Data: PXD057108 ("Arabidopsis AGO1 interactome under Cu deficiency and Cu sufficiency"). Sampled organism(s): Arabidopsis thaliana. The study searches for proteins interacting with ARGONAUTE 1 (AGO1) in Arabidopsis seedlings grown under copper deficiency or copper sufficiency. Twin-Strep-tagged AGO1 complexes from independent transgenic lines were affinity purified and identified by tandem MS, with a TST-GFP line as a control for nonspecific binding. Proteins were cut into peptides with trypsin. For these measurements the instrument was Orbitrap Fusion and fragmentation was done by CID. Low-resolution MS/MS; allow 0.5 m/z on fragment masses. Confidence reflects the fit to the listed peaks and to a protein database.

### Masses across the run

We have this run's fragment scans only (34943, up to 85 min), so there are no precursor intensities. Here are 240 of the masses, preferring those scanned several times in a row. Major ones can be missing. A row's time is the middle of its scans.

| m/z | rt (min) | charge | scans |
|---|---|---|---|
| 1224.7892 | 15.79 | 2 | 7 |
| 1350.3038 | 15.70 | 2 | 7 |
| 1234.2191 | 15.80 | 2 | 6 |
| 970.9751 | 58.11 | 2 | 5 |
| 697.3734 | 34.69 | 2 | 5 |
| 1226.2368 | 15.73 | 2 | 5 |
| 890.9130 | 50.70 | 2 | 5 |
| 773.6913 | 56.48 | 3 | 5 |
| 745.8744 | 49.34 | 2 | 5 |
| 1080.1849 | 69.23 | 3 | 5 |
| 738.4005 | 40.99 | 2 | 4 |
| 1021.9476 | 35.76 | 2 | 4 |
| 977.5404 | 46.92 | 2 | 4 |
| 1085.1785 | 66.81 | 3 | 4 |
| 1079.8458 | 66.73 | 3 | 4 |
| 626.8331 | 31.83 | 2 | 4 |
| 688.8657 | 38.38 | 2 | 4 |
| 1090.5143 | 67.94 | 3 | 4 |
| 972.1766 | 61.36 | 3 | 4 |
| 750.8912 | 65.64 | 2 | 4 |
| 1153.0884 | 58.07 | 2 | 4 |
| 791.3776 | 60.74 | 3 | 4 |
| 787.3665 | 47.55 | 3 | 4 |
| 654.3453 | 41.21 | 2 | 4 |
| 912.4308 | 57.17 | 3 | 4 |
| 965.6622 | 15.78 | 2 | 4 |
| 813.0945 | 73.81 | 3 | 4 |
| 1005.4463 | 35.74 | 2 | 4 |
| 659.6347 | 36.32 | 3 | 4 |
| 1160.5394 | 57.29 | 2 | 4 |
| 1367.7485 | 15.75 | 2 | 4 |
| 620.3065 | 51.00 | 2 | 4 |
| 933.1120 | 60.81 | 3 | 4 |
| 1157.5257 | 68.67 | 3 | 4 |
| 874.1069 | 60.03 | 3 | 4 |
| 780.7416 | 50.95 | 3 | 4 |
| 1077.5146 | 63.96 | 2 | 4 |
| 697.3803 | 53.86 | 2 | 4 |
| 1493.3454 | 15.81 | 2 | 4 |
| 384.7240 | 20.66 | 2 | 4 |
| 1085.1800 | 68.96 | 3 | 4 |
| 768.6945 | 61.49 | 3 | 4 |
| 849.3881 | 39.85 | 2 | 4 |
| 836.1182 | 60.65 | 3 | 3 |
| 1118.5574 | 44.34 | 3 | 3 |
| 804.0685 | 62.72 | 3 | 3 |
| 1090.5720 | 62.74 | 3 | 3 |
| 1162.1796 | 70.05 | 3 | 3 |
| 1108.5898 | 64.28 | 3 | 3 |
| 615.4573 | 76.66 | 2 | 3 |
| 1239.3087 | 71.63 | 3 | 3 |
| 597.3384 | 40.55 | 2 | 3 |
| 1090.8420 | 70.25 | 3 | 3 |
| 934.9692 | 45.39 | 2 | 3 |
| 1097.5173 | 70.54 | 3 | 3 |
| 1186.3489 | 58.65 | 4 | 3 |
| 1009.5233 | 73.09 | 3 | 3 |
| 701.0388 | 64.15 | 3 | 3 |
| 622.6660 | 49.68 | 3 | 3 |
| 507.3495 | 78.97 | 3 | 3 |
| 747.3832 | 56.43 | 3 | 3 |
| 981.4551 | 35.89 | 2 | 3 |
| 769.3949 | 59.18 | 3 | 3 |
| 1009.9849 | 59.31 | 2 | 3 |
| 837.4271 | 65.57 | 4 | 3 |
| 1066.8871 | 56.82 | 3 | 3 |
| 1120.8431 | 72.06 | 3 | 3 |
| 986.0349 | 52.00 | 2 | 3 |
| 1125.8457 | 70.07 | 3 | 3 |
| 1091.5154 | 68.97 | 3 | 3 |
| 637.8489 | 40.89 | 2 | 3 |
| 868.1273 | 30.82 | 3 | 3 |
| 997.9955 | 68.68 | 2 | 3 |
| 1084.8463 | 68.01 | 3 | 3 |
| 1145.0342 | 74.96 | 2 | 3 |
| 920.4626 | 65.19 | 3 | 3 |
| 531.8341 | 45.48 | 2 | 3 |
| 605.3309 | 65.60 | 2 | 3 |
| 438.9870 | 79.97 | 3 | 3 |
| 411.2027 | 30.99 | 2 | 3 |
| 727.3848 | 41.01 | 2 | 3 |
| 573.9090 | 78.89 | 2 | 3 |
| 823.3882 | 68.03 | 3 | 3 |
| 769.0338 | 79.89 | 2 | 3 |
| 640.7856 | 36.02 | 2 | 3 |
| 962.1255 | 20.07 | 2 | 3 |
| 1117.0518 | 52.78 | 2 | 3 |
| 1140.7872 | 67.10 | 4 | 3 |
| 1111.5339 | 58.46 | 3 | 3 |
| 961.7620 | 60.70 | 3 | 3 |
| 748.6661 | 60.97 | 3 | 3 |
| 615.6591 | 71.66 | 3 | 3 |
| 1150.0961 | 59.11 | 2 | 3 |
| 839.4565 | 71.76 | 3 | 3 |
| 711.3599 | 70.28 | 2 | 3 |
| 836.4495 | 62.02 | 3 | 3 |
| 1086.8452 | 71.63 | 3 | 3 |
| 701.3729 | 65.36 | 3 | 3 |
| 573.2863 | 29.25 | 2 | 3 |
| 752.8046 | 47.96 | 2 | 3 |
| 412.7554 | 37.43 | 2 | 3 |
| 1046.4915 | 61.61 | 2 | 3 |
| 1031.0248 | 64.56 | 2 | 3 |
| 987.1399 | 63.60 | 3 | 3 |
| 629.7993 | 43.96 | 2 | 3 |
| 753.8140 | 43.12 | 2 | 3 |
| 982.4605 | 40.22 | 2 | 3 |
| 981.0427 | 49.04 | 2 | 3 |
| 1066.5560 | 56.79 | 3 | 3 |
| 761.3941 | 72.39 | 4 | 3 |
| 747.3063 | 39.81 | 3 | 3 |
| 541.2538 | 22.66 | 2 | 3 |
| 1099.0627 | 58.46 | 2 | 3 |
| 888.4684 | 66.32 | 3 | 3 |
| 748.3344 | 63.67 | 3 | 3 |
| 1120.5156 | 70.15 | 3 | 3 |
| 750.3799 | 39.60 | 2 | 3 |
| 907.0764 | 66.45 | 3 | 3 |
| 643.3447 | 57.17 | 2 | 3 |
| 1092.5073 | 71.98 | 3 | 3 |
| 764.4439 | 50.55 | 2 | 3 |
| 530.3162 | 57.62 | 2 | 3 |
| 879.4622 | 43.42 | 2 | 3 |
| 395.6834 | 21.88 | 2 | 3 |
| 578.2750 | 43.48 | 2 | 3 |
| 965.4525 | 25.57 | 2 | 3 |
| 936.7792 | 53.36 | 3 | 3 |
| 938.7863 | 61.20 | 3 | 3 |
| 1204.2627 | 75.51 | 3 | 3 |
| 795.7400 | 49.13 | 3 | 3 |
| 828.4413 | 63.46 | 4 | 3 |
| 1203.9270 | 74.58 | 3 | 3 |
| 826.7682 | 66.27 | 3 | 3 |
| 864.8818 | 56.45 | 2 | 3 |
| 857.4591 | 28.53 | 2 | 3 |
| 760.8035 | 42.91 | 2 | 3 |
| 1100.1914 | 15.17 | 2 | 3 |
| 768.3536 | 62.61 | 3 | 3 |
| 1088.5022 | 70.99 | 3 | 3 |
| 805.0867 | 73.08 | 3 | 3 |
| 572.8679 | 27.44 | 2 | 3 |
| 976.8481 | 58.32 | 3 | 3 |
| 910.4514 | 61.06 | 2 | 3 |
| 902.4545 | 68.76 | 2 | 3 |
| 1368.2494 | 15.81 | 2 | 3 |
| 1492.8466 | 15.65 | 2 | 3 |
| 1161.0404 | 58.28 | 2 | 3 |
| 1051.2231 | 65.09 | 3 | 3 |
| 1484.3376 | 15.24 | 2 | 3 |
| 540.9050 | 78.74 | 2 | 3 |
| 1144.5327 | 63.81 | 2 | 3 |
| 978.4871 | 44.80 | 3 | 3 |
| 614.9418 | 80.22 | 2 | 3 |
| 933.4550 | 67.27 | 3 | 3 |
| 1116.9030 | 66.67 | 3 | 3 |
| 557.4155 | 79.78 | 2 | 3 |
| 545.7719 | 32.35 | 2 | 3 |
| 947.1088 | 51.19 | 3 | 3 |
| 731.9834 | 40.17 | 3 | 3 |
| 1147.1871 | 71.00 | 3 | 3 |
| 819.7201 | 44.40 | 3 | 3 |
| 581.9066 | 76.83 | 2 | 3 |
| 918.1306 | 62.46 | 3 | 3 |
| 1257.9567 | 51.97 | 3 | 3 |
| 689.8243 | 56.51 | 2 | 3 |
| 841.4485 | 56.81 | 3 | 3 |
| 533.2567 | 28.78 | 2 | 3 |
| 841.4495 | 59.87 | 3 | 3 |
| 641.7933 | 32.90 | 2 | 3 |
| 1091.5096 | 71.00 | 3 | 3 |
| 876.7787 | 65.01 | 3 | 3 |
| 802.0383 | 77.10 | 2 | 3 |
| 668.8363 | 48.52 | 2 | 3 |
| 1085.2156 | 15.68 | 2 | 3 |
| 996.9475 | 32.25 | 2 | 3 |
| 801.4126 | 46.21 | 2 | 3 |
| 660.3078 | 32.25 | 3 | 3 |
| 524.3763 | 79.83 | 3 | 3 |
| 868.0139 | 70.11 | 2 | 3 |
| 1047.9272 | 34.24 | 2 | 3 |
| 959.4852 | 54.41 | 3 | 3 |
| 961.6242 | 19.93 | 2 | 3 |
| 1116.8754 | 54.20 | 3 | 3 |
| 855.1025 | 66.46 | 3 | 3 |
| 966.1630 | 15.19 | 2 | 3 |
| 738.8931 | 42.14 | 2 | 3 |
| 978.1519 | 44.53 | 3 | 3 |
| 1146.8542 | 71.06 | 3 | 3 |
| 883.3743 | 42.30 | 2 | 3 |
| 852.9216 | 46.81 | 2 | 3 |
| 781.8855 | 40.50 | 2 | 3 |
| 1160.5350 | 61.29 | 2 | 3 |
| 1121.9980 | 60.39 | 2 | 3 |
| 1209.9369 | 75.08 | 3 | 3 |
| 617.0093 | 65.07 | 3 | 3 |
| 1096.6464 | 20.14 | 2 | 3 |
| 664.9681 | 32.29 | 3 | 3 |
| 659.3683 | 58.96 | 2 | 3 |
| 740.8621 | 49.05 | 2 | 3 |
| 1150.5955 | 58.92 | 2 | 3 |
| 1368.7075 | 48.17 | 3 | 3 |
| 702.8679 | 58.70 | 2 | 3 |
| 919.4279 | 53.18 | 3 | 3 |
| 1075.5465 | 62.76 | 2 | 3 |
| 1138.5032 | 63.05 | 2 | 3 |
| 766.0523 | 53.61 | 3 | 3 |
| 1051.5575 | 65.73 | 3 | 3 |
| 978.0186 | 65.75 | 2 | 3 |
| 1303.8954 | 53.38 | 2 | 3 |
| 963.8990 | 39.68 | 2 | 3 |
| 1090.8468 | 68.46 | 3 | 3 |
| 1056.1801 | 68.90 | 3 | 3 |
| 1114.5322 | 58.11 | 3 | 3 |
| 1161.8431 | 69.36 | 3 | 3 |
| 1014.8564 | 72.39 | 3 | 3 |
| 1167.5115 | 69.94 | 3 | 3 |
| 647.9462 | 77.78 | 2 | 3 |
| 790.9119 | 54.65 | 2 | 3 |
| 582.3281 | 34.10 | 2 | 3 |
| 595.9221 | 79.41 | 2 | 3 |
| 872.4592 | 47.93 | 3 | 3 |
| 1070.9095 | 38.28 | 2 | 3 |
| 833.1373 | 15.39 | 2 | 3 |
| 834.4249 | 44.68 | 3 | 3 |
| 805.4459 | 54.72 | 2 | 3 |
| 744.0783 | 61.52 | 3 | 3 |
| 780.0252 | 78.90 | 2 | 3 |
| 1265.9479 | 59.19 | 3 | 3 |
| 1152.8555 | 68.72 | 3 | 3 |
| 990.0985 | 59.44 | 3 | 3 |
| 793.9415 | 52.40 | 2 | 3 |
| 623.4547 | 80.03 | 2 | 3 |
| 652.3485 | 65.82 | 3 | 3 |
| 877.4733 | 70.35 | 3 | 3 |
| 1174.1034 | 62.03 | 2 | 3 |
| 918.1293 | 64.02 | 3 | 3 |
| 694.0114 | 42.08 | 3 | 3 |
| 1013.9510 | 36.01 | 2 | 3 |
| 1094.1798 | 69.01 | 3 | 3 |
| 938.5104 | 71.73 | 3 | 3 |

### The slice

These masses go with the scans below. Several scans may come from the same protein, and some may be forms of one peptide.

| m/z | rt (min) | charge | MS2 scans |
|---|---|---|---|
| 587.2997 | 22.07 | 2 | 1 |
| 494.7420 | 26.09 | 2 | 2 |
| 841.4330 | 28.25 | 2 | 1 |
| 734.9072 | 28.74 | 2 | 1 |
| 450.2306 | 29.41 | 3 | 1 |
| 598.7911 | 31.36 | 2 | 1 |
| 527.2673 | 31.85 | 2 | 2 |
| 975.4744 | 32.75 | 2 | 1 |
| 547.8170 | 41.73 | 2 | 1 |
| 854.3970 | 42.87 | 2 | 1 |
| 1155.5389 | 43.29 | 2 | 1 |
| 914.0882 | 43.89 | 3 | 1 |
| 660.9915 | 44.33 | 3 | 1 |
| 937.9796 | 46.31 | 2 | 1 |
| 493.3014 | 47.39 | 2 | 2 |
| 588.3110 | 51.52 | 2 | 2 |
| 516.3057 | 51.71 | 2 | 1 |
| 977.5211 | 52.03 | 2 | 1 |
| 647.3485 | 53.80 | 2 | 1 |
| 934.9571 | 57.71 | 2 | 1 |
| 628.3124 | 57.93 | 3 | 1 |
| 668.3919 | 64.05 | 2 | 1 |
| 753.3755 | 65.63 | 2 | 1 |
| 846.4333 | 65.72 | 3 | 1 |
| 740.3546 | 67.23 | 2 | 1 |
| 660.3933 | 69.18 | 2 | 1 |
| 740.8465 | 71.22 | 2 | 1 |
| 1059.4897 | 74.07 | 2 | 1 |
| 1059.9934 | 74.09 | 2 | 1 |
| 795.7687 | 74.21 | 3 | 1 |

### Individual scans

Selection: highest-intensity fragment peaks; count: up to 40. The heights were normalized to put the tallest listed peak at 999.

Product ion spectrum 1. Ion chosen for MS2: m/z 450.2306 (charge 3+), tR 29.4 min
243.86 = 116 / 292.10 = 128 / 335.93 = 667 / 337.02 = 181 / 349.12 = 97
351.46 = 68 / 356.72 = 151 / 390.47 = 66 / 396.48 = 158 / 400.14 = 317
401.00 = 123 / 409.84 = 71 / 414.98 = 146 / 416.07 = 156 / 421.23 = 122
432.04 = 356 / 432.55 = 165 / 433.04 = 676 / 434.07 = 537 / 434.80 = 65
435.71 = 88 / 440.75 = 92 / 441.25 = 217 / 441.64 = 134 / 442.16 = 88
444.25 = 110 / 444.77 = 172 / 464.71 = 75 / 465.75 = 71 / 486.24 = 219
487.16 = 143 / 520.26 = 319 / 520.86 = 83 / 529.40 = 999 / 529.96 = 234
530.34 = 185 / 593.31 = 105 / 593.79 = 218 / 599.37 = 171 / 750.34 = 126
Proposed sequence: YKESELIHC[Propionamide]R
Match probability: 75%
Annotation: 349.12 is y2; 486.24 is y3; 243.86 is y3^2; 599.37 is y4; 356.72 is y5^2; 464.71 is y7^2; 529.40 is y8^2; 593.79 is y9^2; 292.10 is b2; 750.34 is b6; 432.04 is b7^2; 421.23 is b3 or y6^2; 444.25 is precursor-H2O^3

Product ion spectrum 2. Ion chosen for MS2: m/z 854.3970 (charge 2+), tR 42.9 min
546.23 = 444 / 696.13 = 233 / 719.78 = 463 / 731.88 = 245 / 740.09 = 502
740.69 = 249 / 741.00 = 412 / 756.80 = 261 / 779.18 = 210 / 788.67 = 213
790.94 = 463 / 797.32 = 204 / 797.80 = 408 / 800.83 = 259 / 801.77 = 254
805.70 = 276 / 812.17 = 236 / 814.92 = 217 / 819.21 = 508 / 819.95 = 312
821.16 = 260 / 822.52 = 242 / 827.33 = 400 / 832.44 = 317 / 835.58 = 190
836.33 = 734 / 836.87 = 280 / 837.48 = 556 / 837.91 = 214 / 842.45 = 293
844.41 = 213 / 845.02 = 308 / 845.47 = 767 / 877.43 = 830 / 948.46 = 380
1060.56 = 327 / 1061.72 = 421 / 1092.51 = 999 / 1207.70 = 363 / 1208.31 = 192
Proposed sequence: GAVC[Carbamidomethyl]LDGSAPAYHFDK
Match probability: 90%
Annotation: 546.23 is y4; 877.43 is y7; 948.46 is y8; 1092.51 is y10; 1207.70 is y11; 731.88 is y13-H2O^2; 845.47 is precursor-H2O^2

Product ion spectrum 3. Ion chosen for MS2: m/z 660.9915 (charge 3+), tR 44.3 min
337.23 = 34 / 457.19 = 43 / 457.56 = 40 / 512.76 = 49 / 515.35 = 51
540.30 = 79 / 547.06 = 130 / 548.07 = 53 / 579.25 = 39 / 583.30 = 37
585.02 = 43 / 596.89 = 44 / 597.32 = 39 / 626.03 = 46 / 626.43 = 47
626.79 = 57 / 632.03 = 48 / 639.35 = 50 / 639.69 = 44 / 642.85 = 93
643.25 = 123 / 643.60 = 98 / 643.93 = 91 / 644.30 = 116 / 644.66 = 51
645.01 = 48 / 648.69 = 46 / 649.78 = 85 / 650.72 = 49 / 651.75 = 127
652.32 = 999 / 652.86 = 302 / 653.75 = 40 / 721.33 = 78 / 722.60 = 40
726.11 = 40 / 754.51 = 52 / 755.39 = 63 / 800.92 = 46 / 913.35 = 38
Proposed sequence: RASESFFQDPNNLTQAR
Match probability: 90%
Annotation: 652.32 is y11^2; 583.30 is b10^2; 643.25 is y11-H2O^2

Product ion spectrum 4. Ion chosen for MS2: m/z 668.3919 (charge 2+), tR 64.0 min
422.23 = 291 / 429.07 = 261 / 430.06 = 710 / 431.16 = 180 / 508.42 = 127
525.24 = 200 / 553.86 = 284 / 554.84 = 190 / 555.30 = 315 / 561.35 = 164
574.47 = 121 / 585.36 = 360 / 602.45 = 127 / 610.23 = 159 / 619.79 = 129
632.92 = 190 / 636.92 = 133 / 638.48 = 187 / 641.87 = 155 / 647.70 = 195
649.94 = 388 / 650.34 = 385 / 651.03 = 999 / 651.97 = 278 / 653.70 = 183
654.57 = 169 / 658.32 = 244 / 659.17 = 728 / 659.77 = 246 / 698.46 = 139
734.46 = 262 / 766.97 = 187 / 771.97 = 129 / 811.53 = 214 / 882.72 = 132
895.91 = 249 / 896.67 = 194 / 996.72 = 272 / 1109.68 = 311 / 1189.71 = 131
Proposed sequence: LLLNALLYAGM[Oxidation]K
Match probability: 99%
Annotation: 422.23 is y4; 585.36 is y5; 698.46 is y6; 811.53 is y7; 996.72 is y9; 1109.68 is y10; 555.30 is y10^2; 638.48 is b6; 1189.71 is b11; 508.42 is b5-NH3; 734.46 is b7-NH3; 659.17 is precursor-H2O^2

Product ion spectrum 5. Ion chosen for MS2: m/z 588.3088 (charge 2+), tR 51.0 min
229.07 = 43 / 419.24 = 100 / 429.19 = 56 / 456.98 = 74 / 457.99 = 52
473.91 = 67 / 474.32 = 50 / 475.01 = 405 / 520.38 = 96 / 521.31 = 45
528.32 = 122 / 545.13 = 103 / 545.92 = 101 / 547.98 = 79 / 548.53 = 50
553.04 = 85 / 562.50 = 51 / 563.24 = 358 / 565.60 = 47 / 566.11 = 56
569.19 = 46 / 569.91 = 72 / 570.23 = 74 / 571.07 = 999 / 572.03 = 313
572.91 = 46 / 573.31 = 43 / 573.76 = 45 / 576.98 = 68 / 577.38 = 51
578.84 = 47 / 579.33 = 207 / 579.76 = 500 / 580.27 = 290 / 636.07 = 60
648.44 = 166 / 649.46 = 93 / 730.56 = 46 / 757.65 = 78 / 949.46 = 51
Proposed sequence: DLQ[Deamidated]AVQTPFR
Match probability: 95%
Annotation: 419.24 is y3; 520.38 is y4; 648.44 is y5; 474.32 is y8^2; 229.07 is b2; 429.19 is b4; 528.32 is b5; 579.76 is precursor-H2O^2; 580.27 is precursor-NH3^2; 521.31 is y4 isotope; 649.46 is y5 isotope

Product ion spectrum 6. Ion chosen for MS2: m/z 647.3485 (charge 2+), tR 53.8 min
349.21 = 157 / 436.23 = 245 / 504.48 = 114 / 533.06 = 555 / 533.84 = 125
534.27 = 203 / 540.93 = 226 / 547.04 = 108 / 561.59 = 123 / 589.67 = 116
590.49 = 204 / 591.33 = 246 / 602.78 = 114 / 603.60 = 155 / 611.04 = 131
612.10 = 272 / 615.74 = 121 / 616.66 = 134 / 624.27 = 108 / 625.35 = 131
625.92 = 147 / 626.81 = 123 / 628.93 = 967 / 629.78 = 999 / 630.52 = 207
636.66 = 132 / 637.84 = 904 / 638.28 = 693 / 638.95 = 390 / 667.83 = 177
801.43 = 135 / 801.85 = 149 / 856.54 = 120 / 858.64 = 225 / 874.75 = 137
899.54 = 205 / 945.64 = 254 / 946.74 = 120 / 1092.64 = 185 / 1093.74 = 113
Proposed sequence: NSFSGPIPVTFK
Match probability: 99%
Annotation: 591.33 is y5; 801.43 is y7; 858.64 is y8; 945.64 is y9; 1092.64 is y10; 547.04 is y10^2; 349.21 is b3; 436.23 is b4; 899.54 is b9; 590.49 is y11^2 or b6; 638.28 is precursor-H2O^2; 946.74 is y9 isotope; 1093.74 is y10 isotope

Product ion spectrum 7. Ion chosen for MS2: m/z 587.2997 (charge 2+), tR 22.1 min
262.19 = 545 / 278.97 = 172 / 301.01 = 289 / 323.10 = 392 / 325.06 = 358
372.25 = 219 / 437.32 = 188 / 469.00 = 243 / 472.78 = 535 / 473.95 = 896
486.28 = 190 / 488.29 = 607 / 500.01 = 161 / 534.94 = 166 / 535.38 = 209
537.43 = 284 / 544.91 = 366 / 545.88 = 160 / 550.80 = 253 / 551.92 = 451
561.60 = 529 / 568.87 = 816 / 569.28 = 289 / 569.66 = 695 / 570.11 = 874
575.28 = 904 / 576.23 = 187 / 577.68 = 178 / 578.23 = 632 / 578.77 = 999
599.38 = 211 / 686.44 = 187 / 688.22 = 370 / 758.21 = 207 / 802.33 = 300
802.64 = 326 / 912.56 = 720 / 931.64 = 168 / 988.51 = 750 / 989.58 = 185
Proposed sequence: GKGENLSPESR
Match probability: 99%
Annotation: 262.19 is y2; 488.29 is y4; 575.28 is y5; 688.22 is y6; 802.64 is y7; 931.64 is y8; 988.51 is y9; 372.25 is b4; 486.28 is b5; 599.38 is b6; 686.44 is b7; 912.56 is b9; 578.23 is precursor-H2O^2; 576.23 is y5 isotope; 989.58 is y9 isotope

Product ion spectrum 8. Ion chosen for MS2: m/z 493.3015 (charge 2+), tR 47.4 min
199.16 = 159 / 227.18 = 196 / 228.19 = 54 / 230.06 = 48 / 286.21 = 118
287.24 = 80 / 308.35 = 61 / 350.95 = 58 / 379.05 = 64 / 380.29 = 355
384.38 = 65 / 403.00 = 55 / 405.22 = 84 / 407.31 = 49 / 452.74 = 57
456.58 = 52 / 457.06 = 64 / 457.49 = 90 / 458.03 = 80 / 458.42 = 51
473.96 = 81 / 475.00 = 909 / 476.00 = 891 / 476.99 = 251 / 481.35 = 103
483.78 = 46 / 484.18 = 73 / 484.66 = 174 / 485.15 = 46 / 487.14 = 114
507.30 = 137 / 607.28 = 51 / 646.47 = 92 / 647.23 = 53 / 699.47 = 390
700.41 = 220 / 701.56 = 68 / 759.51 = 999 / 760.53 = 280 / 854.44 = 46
Proposed sequence: LLLQIEEK
Match probability: 90%
Annotation: 405.22 is y3; 646.47 is y5; 759.51 is y6; 380.29 is y6^2; 227.18 is b2; 854.44 is y7-H2O; 199.16 is a2; 484.66 is precursor-H2O^2; 760.53 is y6 isotope

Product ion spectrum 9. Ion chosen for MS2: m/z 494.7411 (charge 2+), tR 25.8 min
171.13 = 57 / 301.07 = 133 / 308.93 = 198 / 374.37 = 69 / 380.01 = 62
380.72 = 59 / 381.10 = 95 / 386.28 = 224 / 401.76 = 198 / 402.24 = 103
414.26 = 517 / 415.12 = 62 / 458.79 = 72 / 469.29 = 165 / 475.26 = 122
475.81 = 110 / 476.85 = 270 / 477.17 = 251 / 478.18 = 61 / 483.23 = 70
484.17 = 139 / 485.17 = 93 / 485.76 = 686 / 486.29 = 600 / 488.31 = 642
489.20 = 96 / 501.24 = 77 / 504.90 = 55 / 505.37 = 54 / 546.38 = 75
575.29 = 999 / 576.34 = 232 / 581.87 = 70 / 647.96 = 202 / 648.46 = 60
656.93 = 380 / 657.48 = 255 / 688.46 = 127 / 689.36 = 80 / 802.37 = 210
Against scan 7, the neutral mass is about 185.12 Da lighter. Recurring here: that scan's y4, y5, y6 and y7. Shifted by that mass: scan 7's b5 to 301.07 (b3 here), b6 to 414.26 (b4 here), b7 to 501.24 (b5 here).
Proposed sequence: GENLSPESR
Match probability: 99%
Annotation: 488.31 is y4; 575.29 is y5; 688.46 is y6; 802.37 is y7; 401.76 is y7^2; 301.07 is b3; 414.26 is b4; 501.24 is b5; 483.23 is b5-H2O; 484.17 is b5-NH3; 386.28 is a4; 485.76 is precursor-H2O^2; 415.12 is b4 isotope; 489.20 is y4 isotope; 576.34 is y5 isotope

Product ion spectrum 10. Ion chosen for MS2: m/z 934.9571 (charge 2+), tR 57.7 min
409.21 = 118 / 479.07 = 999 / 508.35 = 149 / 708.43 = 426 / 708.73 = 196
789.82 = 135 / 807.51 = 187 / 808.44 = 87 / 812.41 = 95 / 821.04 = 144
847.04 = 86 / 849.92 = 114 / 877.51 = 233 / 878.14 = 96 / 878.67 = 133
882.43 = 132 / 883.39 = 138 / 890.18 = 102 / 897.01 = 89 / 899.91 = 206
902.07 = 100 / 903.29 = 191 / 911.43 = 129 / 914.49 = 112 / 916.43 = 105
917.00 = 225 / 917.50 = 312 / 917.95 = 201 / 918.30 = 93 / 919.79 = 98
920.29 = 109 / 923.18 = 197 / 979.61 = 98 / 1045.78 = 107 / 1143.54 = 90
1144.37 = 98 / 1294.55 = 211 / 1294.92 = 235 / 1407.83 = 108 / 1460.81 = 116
Proposed sequence: AVC[Carbamidomethyl]MISNNTAVAEVFSR
Match probability: 99%
Annotation: 409.21 is y3; 508.35 is y4; 708.43 is y6; 807.51 is y7; 979.61 is y9; 1294.92 is y12; 1407.83 is y13; 849.92 is y15^2; 1460.81 is b14; 1143.54 is b11-H2O; 808.44 is y7 isotope

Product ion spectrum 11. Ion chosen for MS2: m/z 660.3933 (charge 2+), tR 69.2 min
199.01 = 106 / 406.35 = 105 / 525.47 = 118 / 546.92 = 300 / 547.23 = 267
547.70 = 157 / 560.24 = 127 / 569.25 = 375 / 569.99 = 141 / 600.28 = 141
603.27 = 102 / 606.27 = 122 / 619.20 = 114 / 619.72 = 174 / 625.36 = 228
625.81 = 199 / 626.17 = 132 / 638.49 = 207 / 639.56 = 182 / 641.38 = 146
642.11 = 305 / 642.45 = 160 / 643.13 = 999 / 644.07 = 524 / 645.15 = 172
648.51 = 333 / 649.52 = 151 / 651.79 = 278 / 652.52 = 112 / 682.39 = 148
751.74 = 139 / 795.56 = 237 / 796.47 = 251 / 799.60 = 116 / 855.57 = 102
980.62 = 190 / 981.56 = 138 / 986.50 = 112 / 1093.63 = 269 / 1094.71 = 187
Relative to scan 4, the neutral mass is about 16.00 Da lighter. The peaks in common include scan 4's b6. Shifted by that mass: scan 4's y4 to 406.35, y5 to 569.25, y6 to 682.39, y7 to 795.56, y9 to 980.62.
Proposed sequence: LLLNALLYAGMK
Match probability: 99%
Annotation: 406.35 is y4; 569.25 is y5; 682.39 is y6; 795.56 is y7; 980.62 is y9; 1093.63 is y10; 525.47 is b5; 638.49 is b6; 981.56 is y9 isotope; 1094.71 is y10 isotope

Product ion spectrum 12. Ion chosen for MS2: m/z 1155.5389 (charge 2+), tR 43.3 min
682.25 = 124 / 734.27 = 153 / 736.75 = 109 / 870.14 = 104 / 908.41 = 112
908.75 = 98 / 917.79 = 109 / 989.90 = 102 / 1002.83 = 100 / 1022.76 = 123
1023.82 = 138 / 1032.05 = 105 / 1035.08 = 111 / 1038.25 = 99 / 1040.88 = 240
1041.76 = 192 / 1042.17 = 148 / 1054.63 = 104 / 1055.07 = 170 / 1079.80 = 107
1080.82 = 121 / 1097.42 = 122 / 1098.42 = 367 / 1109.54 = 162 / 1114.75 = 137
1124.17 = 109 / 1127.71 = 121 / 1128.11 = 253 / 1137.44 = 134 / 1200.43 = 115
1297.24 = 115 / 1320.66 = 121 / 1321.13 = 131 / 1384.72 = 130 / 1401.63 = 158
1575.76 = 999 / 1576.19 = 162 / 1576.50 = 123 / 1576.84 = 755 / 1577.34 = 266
Proposed sequence: NSSMNSIPSAGVQQPNGSFSSGR picked at isotope +1
Match probability: 60%
Annotation: 908.41 is y9; 1320.66 is y13; 1575.76 is y16; 1054.63 is y21^2; 1098.42 is y22^2; 734.27 is b7; 1401.63 is b14; 1384.72 is b14-NH3

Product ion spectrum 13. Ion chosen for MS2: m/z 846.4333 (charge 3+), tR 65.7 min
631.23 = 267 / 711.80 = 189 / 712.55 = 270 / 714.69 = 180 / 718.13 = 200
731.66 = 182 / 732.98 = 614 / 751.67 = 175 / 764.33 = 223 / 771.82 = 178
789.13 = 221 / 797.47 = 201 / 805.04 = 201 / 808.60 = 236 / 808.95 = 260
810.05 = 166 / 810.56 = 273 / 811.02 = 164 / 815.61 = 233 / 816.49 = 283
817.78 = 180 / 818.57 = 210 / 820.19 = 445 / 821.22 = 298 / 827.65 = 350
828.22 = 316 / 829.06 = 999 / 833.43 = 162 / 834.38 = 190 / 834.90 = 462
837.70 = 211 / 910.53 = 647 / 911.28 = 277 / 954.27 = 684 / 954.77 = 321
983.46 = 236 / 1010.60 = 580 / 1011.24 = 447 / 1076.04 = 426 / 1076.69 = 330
Proposed sequence: SDALMLSGESAMGQFPDKALTVLR
Match probability: 60%
Annotation: 910.53 is y17^2; 954.27 is y18^2; 1010.60 is y19^2; 631.23 is b6; 817.78 is y15^2 or y23^3; 1076.04 is y20^2 or b21^2

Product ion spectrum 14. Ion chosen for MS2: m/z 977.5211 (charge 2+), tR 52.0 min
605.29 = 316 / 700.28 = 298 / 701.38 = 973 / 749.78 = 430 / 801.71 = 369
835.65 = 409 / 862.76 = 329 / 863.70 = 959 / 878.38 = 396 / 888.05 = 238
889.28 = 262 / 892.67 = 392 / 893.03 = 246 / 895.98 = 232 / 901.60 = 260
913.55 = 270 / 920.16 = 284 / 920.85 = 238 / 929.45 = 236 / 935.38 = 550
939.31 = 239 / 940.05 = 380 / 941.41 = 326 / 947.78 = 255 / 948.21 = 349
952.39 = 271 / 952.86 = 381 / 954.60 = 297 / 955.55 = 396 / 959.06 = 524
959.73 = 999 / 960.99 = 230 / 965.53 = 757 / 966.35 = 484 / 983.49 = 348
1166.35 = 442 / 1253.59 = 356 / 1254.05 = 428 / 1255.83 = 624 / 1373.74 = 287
Proposed sequence: KEDDLVTGLPGQPPVNFK
Match probability: 90%
Annotation: 701.38 is y6; 983.49 is y9; 913.55 is y17^2; 700.28 is b6; 1253.59 is b12

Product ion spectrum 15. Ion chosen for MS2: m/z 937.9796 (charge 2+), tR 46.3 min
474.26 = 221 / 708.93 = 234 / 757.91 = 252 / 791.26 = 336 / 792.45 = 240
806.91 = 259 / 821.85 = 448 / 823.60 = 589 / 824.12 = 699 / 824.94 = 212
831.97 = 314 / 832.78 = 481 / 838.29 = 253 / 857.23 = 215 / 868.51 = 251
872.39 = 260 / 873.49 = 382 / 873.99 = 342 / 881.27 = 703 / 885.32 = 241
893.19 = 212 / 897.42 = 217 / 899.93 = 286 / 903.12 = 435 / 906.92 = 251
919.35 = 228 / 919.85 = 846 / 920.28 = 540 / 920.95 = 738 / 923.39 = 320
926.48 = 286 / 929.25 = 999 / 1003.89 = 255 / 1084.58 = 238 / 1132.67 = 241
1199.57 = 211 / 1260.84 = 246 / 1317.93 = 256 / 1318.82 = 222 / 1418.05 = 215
Proposed sequence: GHYTVGKEIVDLC[Carbamidomethyl]LDR
Match probability: 90%
Annotation: 791.26 is y6; 1132.67 is y9; 1260.84 is y10; 1317.93 is y11; 708.93 is y12^2; 872.39 is b8; 1084.58 is b10; 1199.57 is b11; 929.25 is precursor-H2O^2; 1318.82 is y11 isotope

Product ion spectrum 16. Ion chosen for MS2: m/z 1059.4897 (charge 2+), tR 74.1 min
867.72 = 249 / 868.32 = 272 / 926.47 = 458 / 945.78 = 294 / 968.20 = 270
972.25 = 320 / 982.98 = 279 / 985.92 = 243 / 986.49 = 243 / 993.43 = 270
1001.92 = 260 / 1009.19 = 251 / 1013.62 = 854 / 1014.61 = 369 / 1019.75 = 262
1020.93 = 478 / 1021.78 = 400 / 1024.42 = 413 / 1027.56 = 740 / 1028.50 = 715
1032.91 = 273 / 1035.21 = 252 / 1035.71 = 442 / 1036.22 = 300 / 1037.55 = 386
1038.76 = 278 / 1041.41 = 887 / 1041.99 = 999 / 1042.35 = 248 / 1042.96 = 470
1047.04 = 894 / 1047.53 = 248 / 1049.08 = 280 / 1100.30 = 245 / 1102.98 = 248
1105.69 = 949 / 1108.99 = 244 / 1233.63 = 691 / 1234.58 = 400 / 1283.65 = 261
Proposed sequence: AMAANLEALGYSPEMQFQF
Match probability: 60%
Annotation: 926.47 is y7; 1013.62 is y8; 1233.63 is y10; 1105.69 is b11; 1014.61 is y8 isotope; 1234.58 is y10 isotope

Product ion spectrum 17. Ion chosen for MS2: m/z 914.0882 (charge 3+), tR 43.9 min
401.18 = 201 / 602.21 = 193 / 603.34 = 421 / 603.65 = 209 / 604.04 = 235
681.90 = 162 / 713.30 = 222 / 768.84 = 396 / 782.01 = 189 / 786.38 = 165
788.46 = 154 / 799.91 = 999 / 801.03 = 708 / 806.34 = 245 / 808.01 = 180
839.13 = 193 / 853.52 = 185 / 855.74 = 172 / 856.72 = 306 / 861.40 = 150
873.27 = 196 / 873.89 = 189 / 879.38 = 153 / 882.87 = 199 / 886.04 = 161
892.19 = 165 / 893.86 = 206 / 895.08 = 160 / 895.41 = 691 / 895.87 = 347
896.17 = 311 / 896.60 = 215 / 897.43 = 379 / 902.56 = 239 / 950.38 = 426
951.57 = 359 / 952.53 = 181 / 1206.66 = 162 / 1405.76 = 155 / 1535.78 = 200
Proposed sequence: KETSSGPVVEDFEEPSAPSNYNEAR picked at isotope +1
Match probability: 90%
Annotation: 853.52 is y7; 950.38 is y8; 603.34 is y11^2; 806.34 is y14^2; 786.38 is b8; 1405.76 is b13; 895.41 is b17^2

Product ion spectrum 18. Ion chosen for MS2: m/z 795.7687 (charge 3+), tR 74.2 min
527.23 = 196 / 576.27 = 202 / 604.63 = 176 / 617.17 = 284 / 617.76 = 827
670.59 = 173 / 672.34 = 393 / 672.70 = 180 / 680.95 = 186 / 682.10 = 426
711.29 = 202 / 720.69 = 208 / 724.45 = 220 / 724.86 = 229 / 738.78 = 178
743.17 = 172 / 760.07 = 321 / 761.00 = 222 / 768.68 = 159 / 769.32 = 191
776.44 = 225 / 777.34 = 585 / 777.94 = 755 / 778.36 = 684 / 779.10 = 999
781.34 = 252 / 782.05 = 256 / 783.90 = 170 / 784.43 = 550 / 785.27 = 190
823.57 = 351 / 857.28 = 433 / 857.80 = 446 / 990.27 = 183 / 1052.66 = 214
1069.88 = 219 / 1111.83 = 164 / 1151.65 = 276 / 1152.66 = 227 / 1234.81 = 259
Proposed sequence: WAMLAVPGILVPEALGYGNWVK picked at isotope +1
Match probability: 45%
Annotation: 823.57 is y7; 617.76 is y11^2; 857.28 is y16^2; 672.34 is b6; 769.32 is b7; 1052.66 is b10; 1151.65 is b11; 576.27 is b11^2; 724.86 is b14^2; 781.34 is b15^2; 1152.66 is b11 isotope

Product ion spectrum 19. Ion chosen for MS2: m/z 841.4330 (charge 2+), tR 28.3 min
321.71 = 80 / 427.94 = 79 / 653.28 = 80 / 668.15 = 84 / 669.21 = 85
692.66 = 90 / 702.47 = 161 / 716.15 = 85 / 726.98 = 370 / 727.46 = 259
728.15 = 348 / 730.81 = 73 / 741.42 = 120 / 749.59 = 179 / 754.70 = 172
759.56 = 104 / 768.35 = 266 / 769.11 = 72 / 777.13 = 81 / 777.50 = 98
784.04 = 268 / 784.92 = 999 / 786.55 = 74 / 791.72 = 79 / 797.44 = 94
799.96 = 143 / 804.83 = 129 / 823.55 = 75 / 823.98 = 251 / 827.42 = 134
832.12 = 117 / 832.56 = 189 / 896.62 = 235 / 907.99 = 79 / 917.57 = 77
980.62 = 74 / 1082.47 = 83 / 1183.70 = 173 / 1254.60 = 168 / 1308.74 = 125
Proposed sequence: ALDKATADGHNVDGGLK
Match probability: 99%
Annotation: 702.47 is y7; 896.62 is y9; 1183.70 is y12; 1254.60 is y13; 749.59 is y15^2; 786.55 is b8; 980.62 is b10; 1308.74 is b13; 832.56 is precursor-H2O^2

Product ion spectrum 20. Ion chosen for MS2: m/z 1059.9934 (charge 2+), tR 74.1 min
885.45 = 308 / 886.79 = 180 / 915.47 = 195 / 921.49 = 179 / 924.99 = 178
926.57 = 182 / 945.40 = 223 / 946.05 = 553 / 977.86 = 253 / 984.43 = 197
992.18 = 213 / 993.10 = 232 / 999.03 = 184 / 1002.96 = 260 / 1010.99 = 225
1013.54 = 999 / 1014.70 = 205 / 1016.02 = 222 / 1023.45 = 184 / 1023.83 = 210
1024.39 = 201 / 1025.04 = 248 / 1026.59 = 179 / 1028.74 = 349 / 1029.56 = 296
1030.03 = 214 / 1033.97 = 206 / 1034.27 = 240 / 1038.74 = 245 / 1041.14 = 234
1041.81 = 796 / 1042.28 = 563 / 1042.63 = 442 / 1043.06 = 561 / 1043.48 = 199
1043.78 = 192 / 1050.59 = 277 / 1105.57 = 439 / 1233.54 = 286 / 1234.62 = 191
Proposed sequence: not identified

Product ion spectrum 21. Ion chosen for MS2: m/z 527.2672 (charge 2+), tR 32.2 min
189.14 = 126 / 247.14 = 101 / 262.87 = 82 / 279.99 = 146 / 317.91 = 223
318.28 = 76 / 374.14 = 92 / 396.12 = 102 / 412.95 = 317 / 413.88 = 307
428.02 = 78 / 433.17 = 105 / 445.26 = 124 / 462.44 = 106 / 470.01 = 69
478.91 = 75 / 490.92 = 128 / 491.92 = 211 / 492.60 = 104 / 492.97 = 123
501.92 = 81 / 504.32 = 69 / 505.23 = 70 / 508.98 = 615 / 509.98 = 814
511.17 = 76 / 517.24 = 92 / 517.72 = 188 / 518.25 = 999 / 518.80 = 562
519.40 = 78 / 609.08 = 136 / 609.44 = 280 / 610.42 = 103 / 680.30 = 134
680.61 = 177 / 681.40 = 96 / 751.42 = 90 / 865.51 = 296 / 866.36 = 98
Proposed sequence: STNAAGYLEK
Match probability: 99%
Annotation: 609.44 is y5; 680.61 is y6; 751.42 is y7; 865.51 is y8; 189.14 is b2; 374.14 is b4; 445.26 is b5; 518.25 is precursor-H2O^2; 610.42 is y5 isotope; 866.36 is y8 isotope

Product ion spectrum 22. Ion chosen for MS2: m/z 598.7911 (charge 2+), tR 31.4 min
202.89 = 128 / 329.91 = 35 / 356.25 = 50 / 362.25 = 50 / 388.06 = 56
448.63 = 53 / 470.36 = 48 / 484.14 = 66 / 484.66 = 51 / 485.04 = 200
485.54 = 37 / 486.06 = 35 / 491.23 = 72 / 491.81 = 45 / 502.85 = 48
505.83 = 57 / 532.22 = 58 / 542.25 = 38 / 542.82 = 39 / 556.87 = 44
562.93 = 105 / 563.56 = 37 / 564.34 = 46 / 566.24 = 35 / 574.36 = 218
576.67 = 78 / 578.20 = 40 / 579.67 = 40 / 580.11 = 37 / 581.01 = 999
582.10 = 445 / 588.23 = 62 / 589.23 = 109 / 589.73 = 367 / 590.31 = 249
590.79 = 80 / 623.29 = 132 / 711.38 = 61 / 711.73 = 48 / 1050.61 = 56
Proposed sequence: WADLHPDSQK
Match probability: 99%
Annotation: 362.25 is y3; 574.36 is y5; 711.38 is y6; 470.36 is y8^2; 505.83 is y9^2; 623.29 is b5; 1050.61 is b9; 589.73 is precursor-H2O^2

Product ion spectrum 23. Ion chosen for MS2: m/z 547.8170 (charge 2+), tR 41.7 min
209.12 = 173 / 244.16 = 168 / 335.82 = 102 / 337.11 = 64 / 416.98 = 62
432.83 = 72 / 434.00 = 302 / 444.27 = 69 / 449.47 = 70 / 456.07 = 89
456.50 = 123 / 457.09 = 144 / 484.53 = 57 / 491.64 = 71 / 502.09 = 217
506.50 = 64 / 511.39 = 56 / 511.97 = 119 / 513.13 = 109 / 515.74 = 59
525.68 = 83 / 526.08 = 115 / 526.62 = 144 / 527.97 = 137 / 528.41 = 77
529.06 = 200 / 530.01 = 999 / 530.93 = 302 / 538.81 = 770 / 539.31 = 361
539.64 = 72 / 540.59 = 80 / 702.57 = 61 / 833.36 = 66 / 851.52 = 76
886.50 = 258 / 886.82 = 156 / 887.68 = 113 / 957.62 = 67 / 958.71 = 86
Proposed sequence: HASLLESLPK
Match probability: 90%
Annotation: 244.16 is y2; 444.27 is y4; 886.50 is y8; 957.62 is y9; 209.12 is b2; 851.52 is b8; 833.36 is b8-H2O; 538.81 is precursor-H2O^2

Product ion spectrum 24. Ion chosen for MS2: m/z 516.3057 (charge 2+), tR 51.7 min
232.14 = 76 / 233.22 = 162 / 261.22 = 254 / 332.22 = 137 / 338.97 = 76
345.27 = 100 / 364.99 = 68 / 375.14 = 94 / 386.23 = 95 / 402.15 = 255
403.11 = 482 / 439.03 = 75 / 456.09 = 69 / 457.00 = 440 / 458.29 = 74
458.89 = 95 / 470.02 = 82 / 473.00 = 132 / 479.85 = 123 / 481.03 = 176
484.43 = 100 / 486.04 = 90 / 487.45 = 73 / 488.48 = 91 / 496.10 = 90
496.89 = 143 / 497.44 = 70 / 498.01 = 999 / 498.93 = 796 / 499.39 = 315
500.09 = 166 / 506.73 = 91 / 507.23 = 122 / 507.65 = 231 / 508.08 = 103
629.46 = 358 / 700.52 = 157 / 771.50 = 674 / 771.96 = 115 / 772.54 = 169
Proposed sequence: IFAALNGLGR
Match probability: 99%
Annotation: 232.14 is y2; 345.27 is y3; 402.15 is y4; 629.46 is y6; 700.52 is y7; 771.50 is y8; 261.22 is b2; 332.22 is b3; 403.11 is b4; 233.22 is a2; 386.23 is y8^2 or b4-NH3; 507.23 is precursor-H2O^2

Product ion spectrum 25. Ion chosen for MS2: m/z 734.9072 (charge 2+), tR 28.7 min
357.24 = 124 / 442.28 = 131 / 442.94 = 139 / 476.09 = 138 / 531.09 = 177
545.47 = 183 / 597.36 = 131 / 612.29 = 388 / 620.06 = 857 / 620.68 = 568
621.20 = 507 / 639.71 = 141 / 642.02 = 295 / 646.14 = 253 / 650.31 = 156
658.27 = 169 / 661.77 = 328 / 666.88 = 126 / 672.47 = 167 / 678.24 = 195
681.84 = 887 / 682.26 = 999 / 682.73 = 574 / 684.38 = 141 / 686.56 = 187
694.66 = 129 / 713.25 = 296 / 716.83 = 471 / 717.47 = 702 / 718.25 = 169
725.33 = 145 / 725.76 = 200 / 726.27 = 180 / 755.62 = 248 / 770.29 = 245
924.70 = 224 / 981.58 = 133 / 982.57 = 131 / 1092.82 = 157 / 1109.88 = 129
Proposed sequence: TEEKGITVVHEVK
Match probability: 99%
Annotation: 924.70 is y8; 981.58 is y9; 1109.88 is y10; 620.06 is y11^2; 545.47 is b5; 658.27 is b6; 357.24 is y3-H2O; 1092.82 is y10-NH3; 726.27 is precursor-H2O^2

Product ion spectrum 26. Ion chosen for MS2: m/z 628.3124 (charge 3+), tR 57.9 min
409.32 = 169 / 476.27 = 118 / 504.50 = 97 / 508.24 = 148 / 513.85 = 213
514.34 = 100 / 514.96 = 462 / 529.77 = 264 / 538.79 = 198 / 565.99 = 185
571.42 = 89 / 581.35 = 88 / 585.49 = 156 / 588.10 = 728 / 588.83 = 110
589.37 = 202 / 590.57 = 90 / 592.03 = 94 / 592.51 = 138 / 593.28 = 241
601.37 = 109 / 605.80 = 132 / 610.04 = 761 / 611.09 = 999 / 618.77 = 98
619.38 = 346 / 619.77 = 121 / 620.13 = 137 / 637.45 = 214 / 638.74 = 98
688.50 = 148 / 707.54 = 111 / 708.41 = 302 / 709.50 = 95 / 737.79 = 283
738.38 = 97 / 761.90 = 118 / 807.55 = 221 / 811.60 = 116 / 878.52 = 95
Compared with scan 10, the neutral mass is about 14.02 Da heavier. Recurring here: that scan's y3, y4, y6 and y7.
Proposed sequence: AVC[Propionamide]MISNNTAVAEVFSR
Match probability: 70%
Annotation: 409.32 is y3; 508.24 is y4; 637.45 is y5; 708.41 is y6; 807.55 is y7; 878.52 is y8; 476.27 is b4; 589.37 is b5; 588.10 is b11^2; 688.50 is b13^2; 811.60 is b15^2; 619.38 is y5-H2O; 709.50 is y6 isotope

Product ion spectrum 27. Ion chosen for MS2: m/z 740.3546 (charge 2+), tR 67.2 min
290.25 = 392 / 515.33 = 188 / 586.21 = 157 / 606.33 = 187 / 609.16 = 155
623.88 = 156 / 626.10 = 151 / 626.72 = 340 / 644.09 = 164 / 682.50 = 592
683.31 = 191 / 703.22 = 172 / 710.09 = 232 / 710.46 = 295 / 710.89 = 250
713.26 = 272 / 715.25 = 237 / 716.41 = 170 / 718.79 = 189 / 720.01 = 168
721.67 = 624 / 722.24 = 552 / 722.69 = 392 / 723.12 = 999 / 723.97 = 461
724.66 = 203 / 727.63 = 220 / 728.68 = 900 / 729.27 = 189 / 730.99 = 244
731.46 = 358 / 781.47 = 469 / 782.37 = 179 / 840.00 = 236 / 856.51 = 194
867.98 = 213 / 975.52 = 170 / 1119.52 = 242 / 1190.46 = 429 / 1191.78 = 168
Proposed sequence: DNLATAIQEYAPSS
Match probability: 90%
Annotation: 290.25 is y3; 781.47 is y7; 515.33 is b5; 586.21 is b6; 1119.52 is b10; 1190.46 is b11; 731.46 is precursor-H2O^2; 782.37 is y7 isotope

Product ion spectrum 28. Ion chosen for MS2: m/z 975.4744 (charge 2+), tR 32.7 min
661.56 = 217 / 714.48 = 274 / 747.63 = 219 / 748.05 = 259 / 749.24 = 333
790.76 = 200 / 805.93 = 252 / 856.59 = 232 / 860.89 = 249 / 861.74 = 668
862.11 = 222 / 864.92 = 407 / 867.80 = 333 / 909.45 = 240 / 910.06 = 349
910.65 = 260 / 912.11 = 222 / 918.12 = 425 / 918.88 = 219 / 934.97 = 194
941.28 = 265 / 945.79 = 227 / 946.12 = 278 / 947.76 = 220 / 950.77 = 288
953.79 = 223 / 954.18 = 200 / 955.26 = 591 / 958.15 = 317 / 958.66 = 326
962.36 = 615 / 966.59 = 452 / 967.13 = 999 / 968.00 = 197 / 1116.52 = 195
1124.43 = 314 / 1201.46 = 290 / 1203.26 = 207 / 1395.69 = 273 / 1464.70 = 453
Proposed sequence: NRTDYVPAAAETPSTSNR
Match probability: 60%
Annotation: 962.36 is y9; 1201.46 is y12; 749.24 is b6; 966.59 is precursor-H2O^2

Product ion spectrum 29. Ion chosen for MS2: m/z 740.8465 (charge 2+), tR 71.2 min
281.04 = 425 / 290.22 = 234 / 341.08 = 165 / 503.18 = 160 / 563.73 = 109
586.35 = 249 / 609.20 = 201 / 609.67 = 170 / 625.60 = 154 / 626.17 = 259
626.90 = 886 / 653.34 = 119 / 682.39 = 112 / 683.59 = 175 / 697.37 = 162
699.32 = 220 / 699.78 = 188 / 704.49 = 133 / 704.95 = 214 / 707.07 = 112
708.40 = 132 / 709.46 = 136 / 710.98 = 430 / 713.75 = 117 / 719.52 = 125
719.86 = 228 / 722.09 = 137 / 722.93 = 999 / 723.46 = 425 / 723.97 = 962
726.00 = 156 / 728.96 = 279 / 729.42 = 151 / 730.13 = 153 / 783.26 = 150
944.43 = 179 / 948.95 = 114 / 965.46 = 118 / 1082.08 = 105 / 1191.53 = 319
Proposed sequence: DNLATAIQ[Deamidated]EYAPSS
Match probability: 40%
Annotation: 290.22 is y3; 653.34 is y6; 586.35 is b6; 699.32 is b7; 1191.53 is b11; 682.39 is b7-NH3

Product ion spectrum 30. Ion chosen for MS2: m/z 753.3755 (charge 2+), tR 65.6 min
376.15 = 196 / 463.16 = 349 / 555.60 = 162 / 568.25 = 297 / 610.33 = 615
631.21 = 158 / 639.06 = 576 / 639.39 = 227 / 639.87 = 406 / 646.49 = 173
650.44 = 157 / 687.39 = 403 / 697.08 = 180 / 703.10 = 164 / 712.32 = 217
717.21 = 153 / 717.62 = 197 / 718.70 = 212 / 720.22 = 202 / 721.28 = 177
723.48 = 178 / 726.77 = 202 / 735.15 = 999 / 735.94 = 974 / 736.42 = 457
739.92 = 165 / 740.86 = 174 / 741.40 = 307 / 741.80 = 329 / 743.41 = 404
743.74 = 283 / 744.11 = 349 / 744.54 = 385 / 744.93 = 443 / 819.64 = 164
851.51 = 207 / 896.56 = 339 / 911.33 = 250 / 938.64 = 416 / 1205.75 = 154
Proposed sequence: SGFYLSQLFSSNR
Match probability: 99%
Annotation: 376.15 is y3; 463.16 is y4; 610.33 is y5; 723.48 is y6; 851.51 is y7; 938.64 is y8; 568.25 is b5; 896.56 is b8; 744.11 is precursor-H2O^2

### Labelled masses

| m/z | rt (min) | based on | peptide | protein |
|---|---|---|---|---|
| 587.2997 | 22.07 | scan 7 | GKGENLSPESR | RanBD1 domain-containing protein (A0A5S9XRF1) |
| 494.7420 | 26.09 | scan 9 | GENLSPESR | RanBD1 domain-containing protein (A0A5S9XRF1) |
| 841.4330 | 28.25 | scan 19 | ALDKATADGHNVDGGLK | GLPK |
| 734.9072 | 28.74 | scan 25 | TEEKGITVVHEVK | RanBD1 domain-containing protein (A0A5S9XRF1) |
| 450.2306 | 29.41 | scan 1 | YKESELIHC[Propionamide]R (uncertain) | LHCA1, if the peptide is right |
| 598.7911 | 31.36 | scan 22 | WADLHPDSQK | NUP58 |
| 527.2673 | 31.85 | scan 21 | STNAAGYLEK | At3g26990 (Q66GK1) |
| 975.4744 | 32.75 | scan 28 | NRTDYVPAAAETPSTSNR (uncertain) | SLK2, if the peptide is right |
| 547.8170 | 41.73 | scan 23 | HASLLESLPK | NUP58 |
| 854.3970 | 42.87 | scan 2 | GAVC[Carbamidomethyl]LDGSAPAYHFDK | PAE7 (or a close relative) |
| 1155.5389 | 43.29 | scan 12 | NSSMNSIPSAGVQQPNGSFSSGR picked at isotope +1 (uncertain) | VIP2, if the peptide is right |
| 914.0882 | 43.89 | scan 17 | KETSSGPVVEDFEEPSAPSNYNEAR picked at isotope +1 | FTSZ2-1 |
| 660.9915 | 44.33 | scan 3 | RASESFFQDPNNLTQAR | SLK2 |
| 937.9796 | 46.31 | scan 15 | GHYTVGKEIVDLC[Carbamidomethyl]LDR | TUBA5 |
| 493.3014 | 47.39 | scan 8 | LLLQIEEK | NUP58 |
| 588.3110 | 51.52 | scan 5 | DLQ[Deamidated]AVQTPFR | QCR7-1 |
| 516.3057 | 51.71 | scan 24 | IFAALNGLGR | Putative retroelement pol polyprotein (Q9SLL4) |
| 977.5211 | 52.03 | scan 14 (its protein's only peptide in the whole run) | KEDDLVTGLPGQPPVNFK | SCPL35 (rests on one peptide) |
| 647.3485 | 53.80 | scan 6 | NSFSGPIPVTFK | Leucine-rich repeat-containing N-terminal plant-type domain-containing protein (A0A5S9Y7G5) |
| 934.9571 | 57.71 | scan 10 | AVC[Carbamidomethyl]MISNNTAVAEVFSR | TUBA5 (or a close relative) |
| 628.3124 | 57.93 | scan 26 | AVC[Propionamide]MISNNTAVAEVFSR (uncertain) | TUBA5 (or a close relative), if the peptide is right |
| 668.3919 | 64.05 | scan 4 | LLLNALLYAGM[Oxidation]K | RanBD1 domain-containing protein (A0A5S9XRF1) |
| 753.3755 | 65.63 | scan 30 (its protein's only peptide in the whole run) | SGFYLSQLFSSNR | Transcription factor MYC/MYB N-terminal domain-containing protein (A0A5S9YG37) (rests on one peptide) |
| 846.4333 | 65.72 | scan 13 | SDALMLSGESAMGQFPDKALTVLR (uncertain) | PKP1, if the peptide is right |
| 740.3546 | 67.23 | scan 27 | DNLATAIQEYAPSS | RanBD1 domain-containing protein (A0A5S9XRF1) |
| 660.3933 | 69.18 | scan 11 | LLLNALLYAGMK | RanBD1 domain-containing protein (A0A5S9XRF1) |
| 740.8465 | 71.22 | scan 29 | DNLATAIQ[Deamidated]EYAPSS (only a guess) | RanBD1 domain-containing protein (A0A5S9XRF1), if the peptide is right |
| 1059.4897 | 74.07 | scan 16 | AMAANLEALGYSPEMQFQF (uncertain) | CBR1, if the peptide is right |
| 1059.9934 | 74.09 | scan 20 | not assigned | - |
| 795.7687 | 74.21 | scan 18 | WAMLAVPGILVPEALGYGNWVK picked at isotope +1 (only a guess) | LHCA1, if the peptide is right |

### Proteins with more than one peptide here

- Scans 4, 7, 9, 11, 25 and 27: 5 peptides of RanBD1 domain-containing protein (C24_LOCUS17670, A0A5S9XRF1). These scans cover residues 112-122, 318-330, 381-392 and 430-443 of its 443 residues. Scan 29 may belong here too.
- Scans 8, 22 and 23: 3 peptides of Nuclear pore complex protein NUP58 (NUP58, Q8RWH9). These scans cover residues 109-126 and 297-306 of its 513 residues.
- Scans 10 and 15: 2 peptides of Tubulin alpha-5 chain (TUBA5, B9DHQ0). These scans cover residues 106-121 and 374-390 of its 450 residues. 1 of the peptides could also come from a close relative. Scan 26 may belong here too.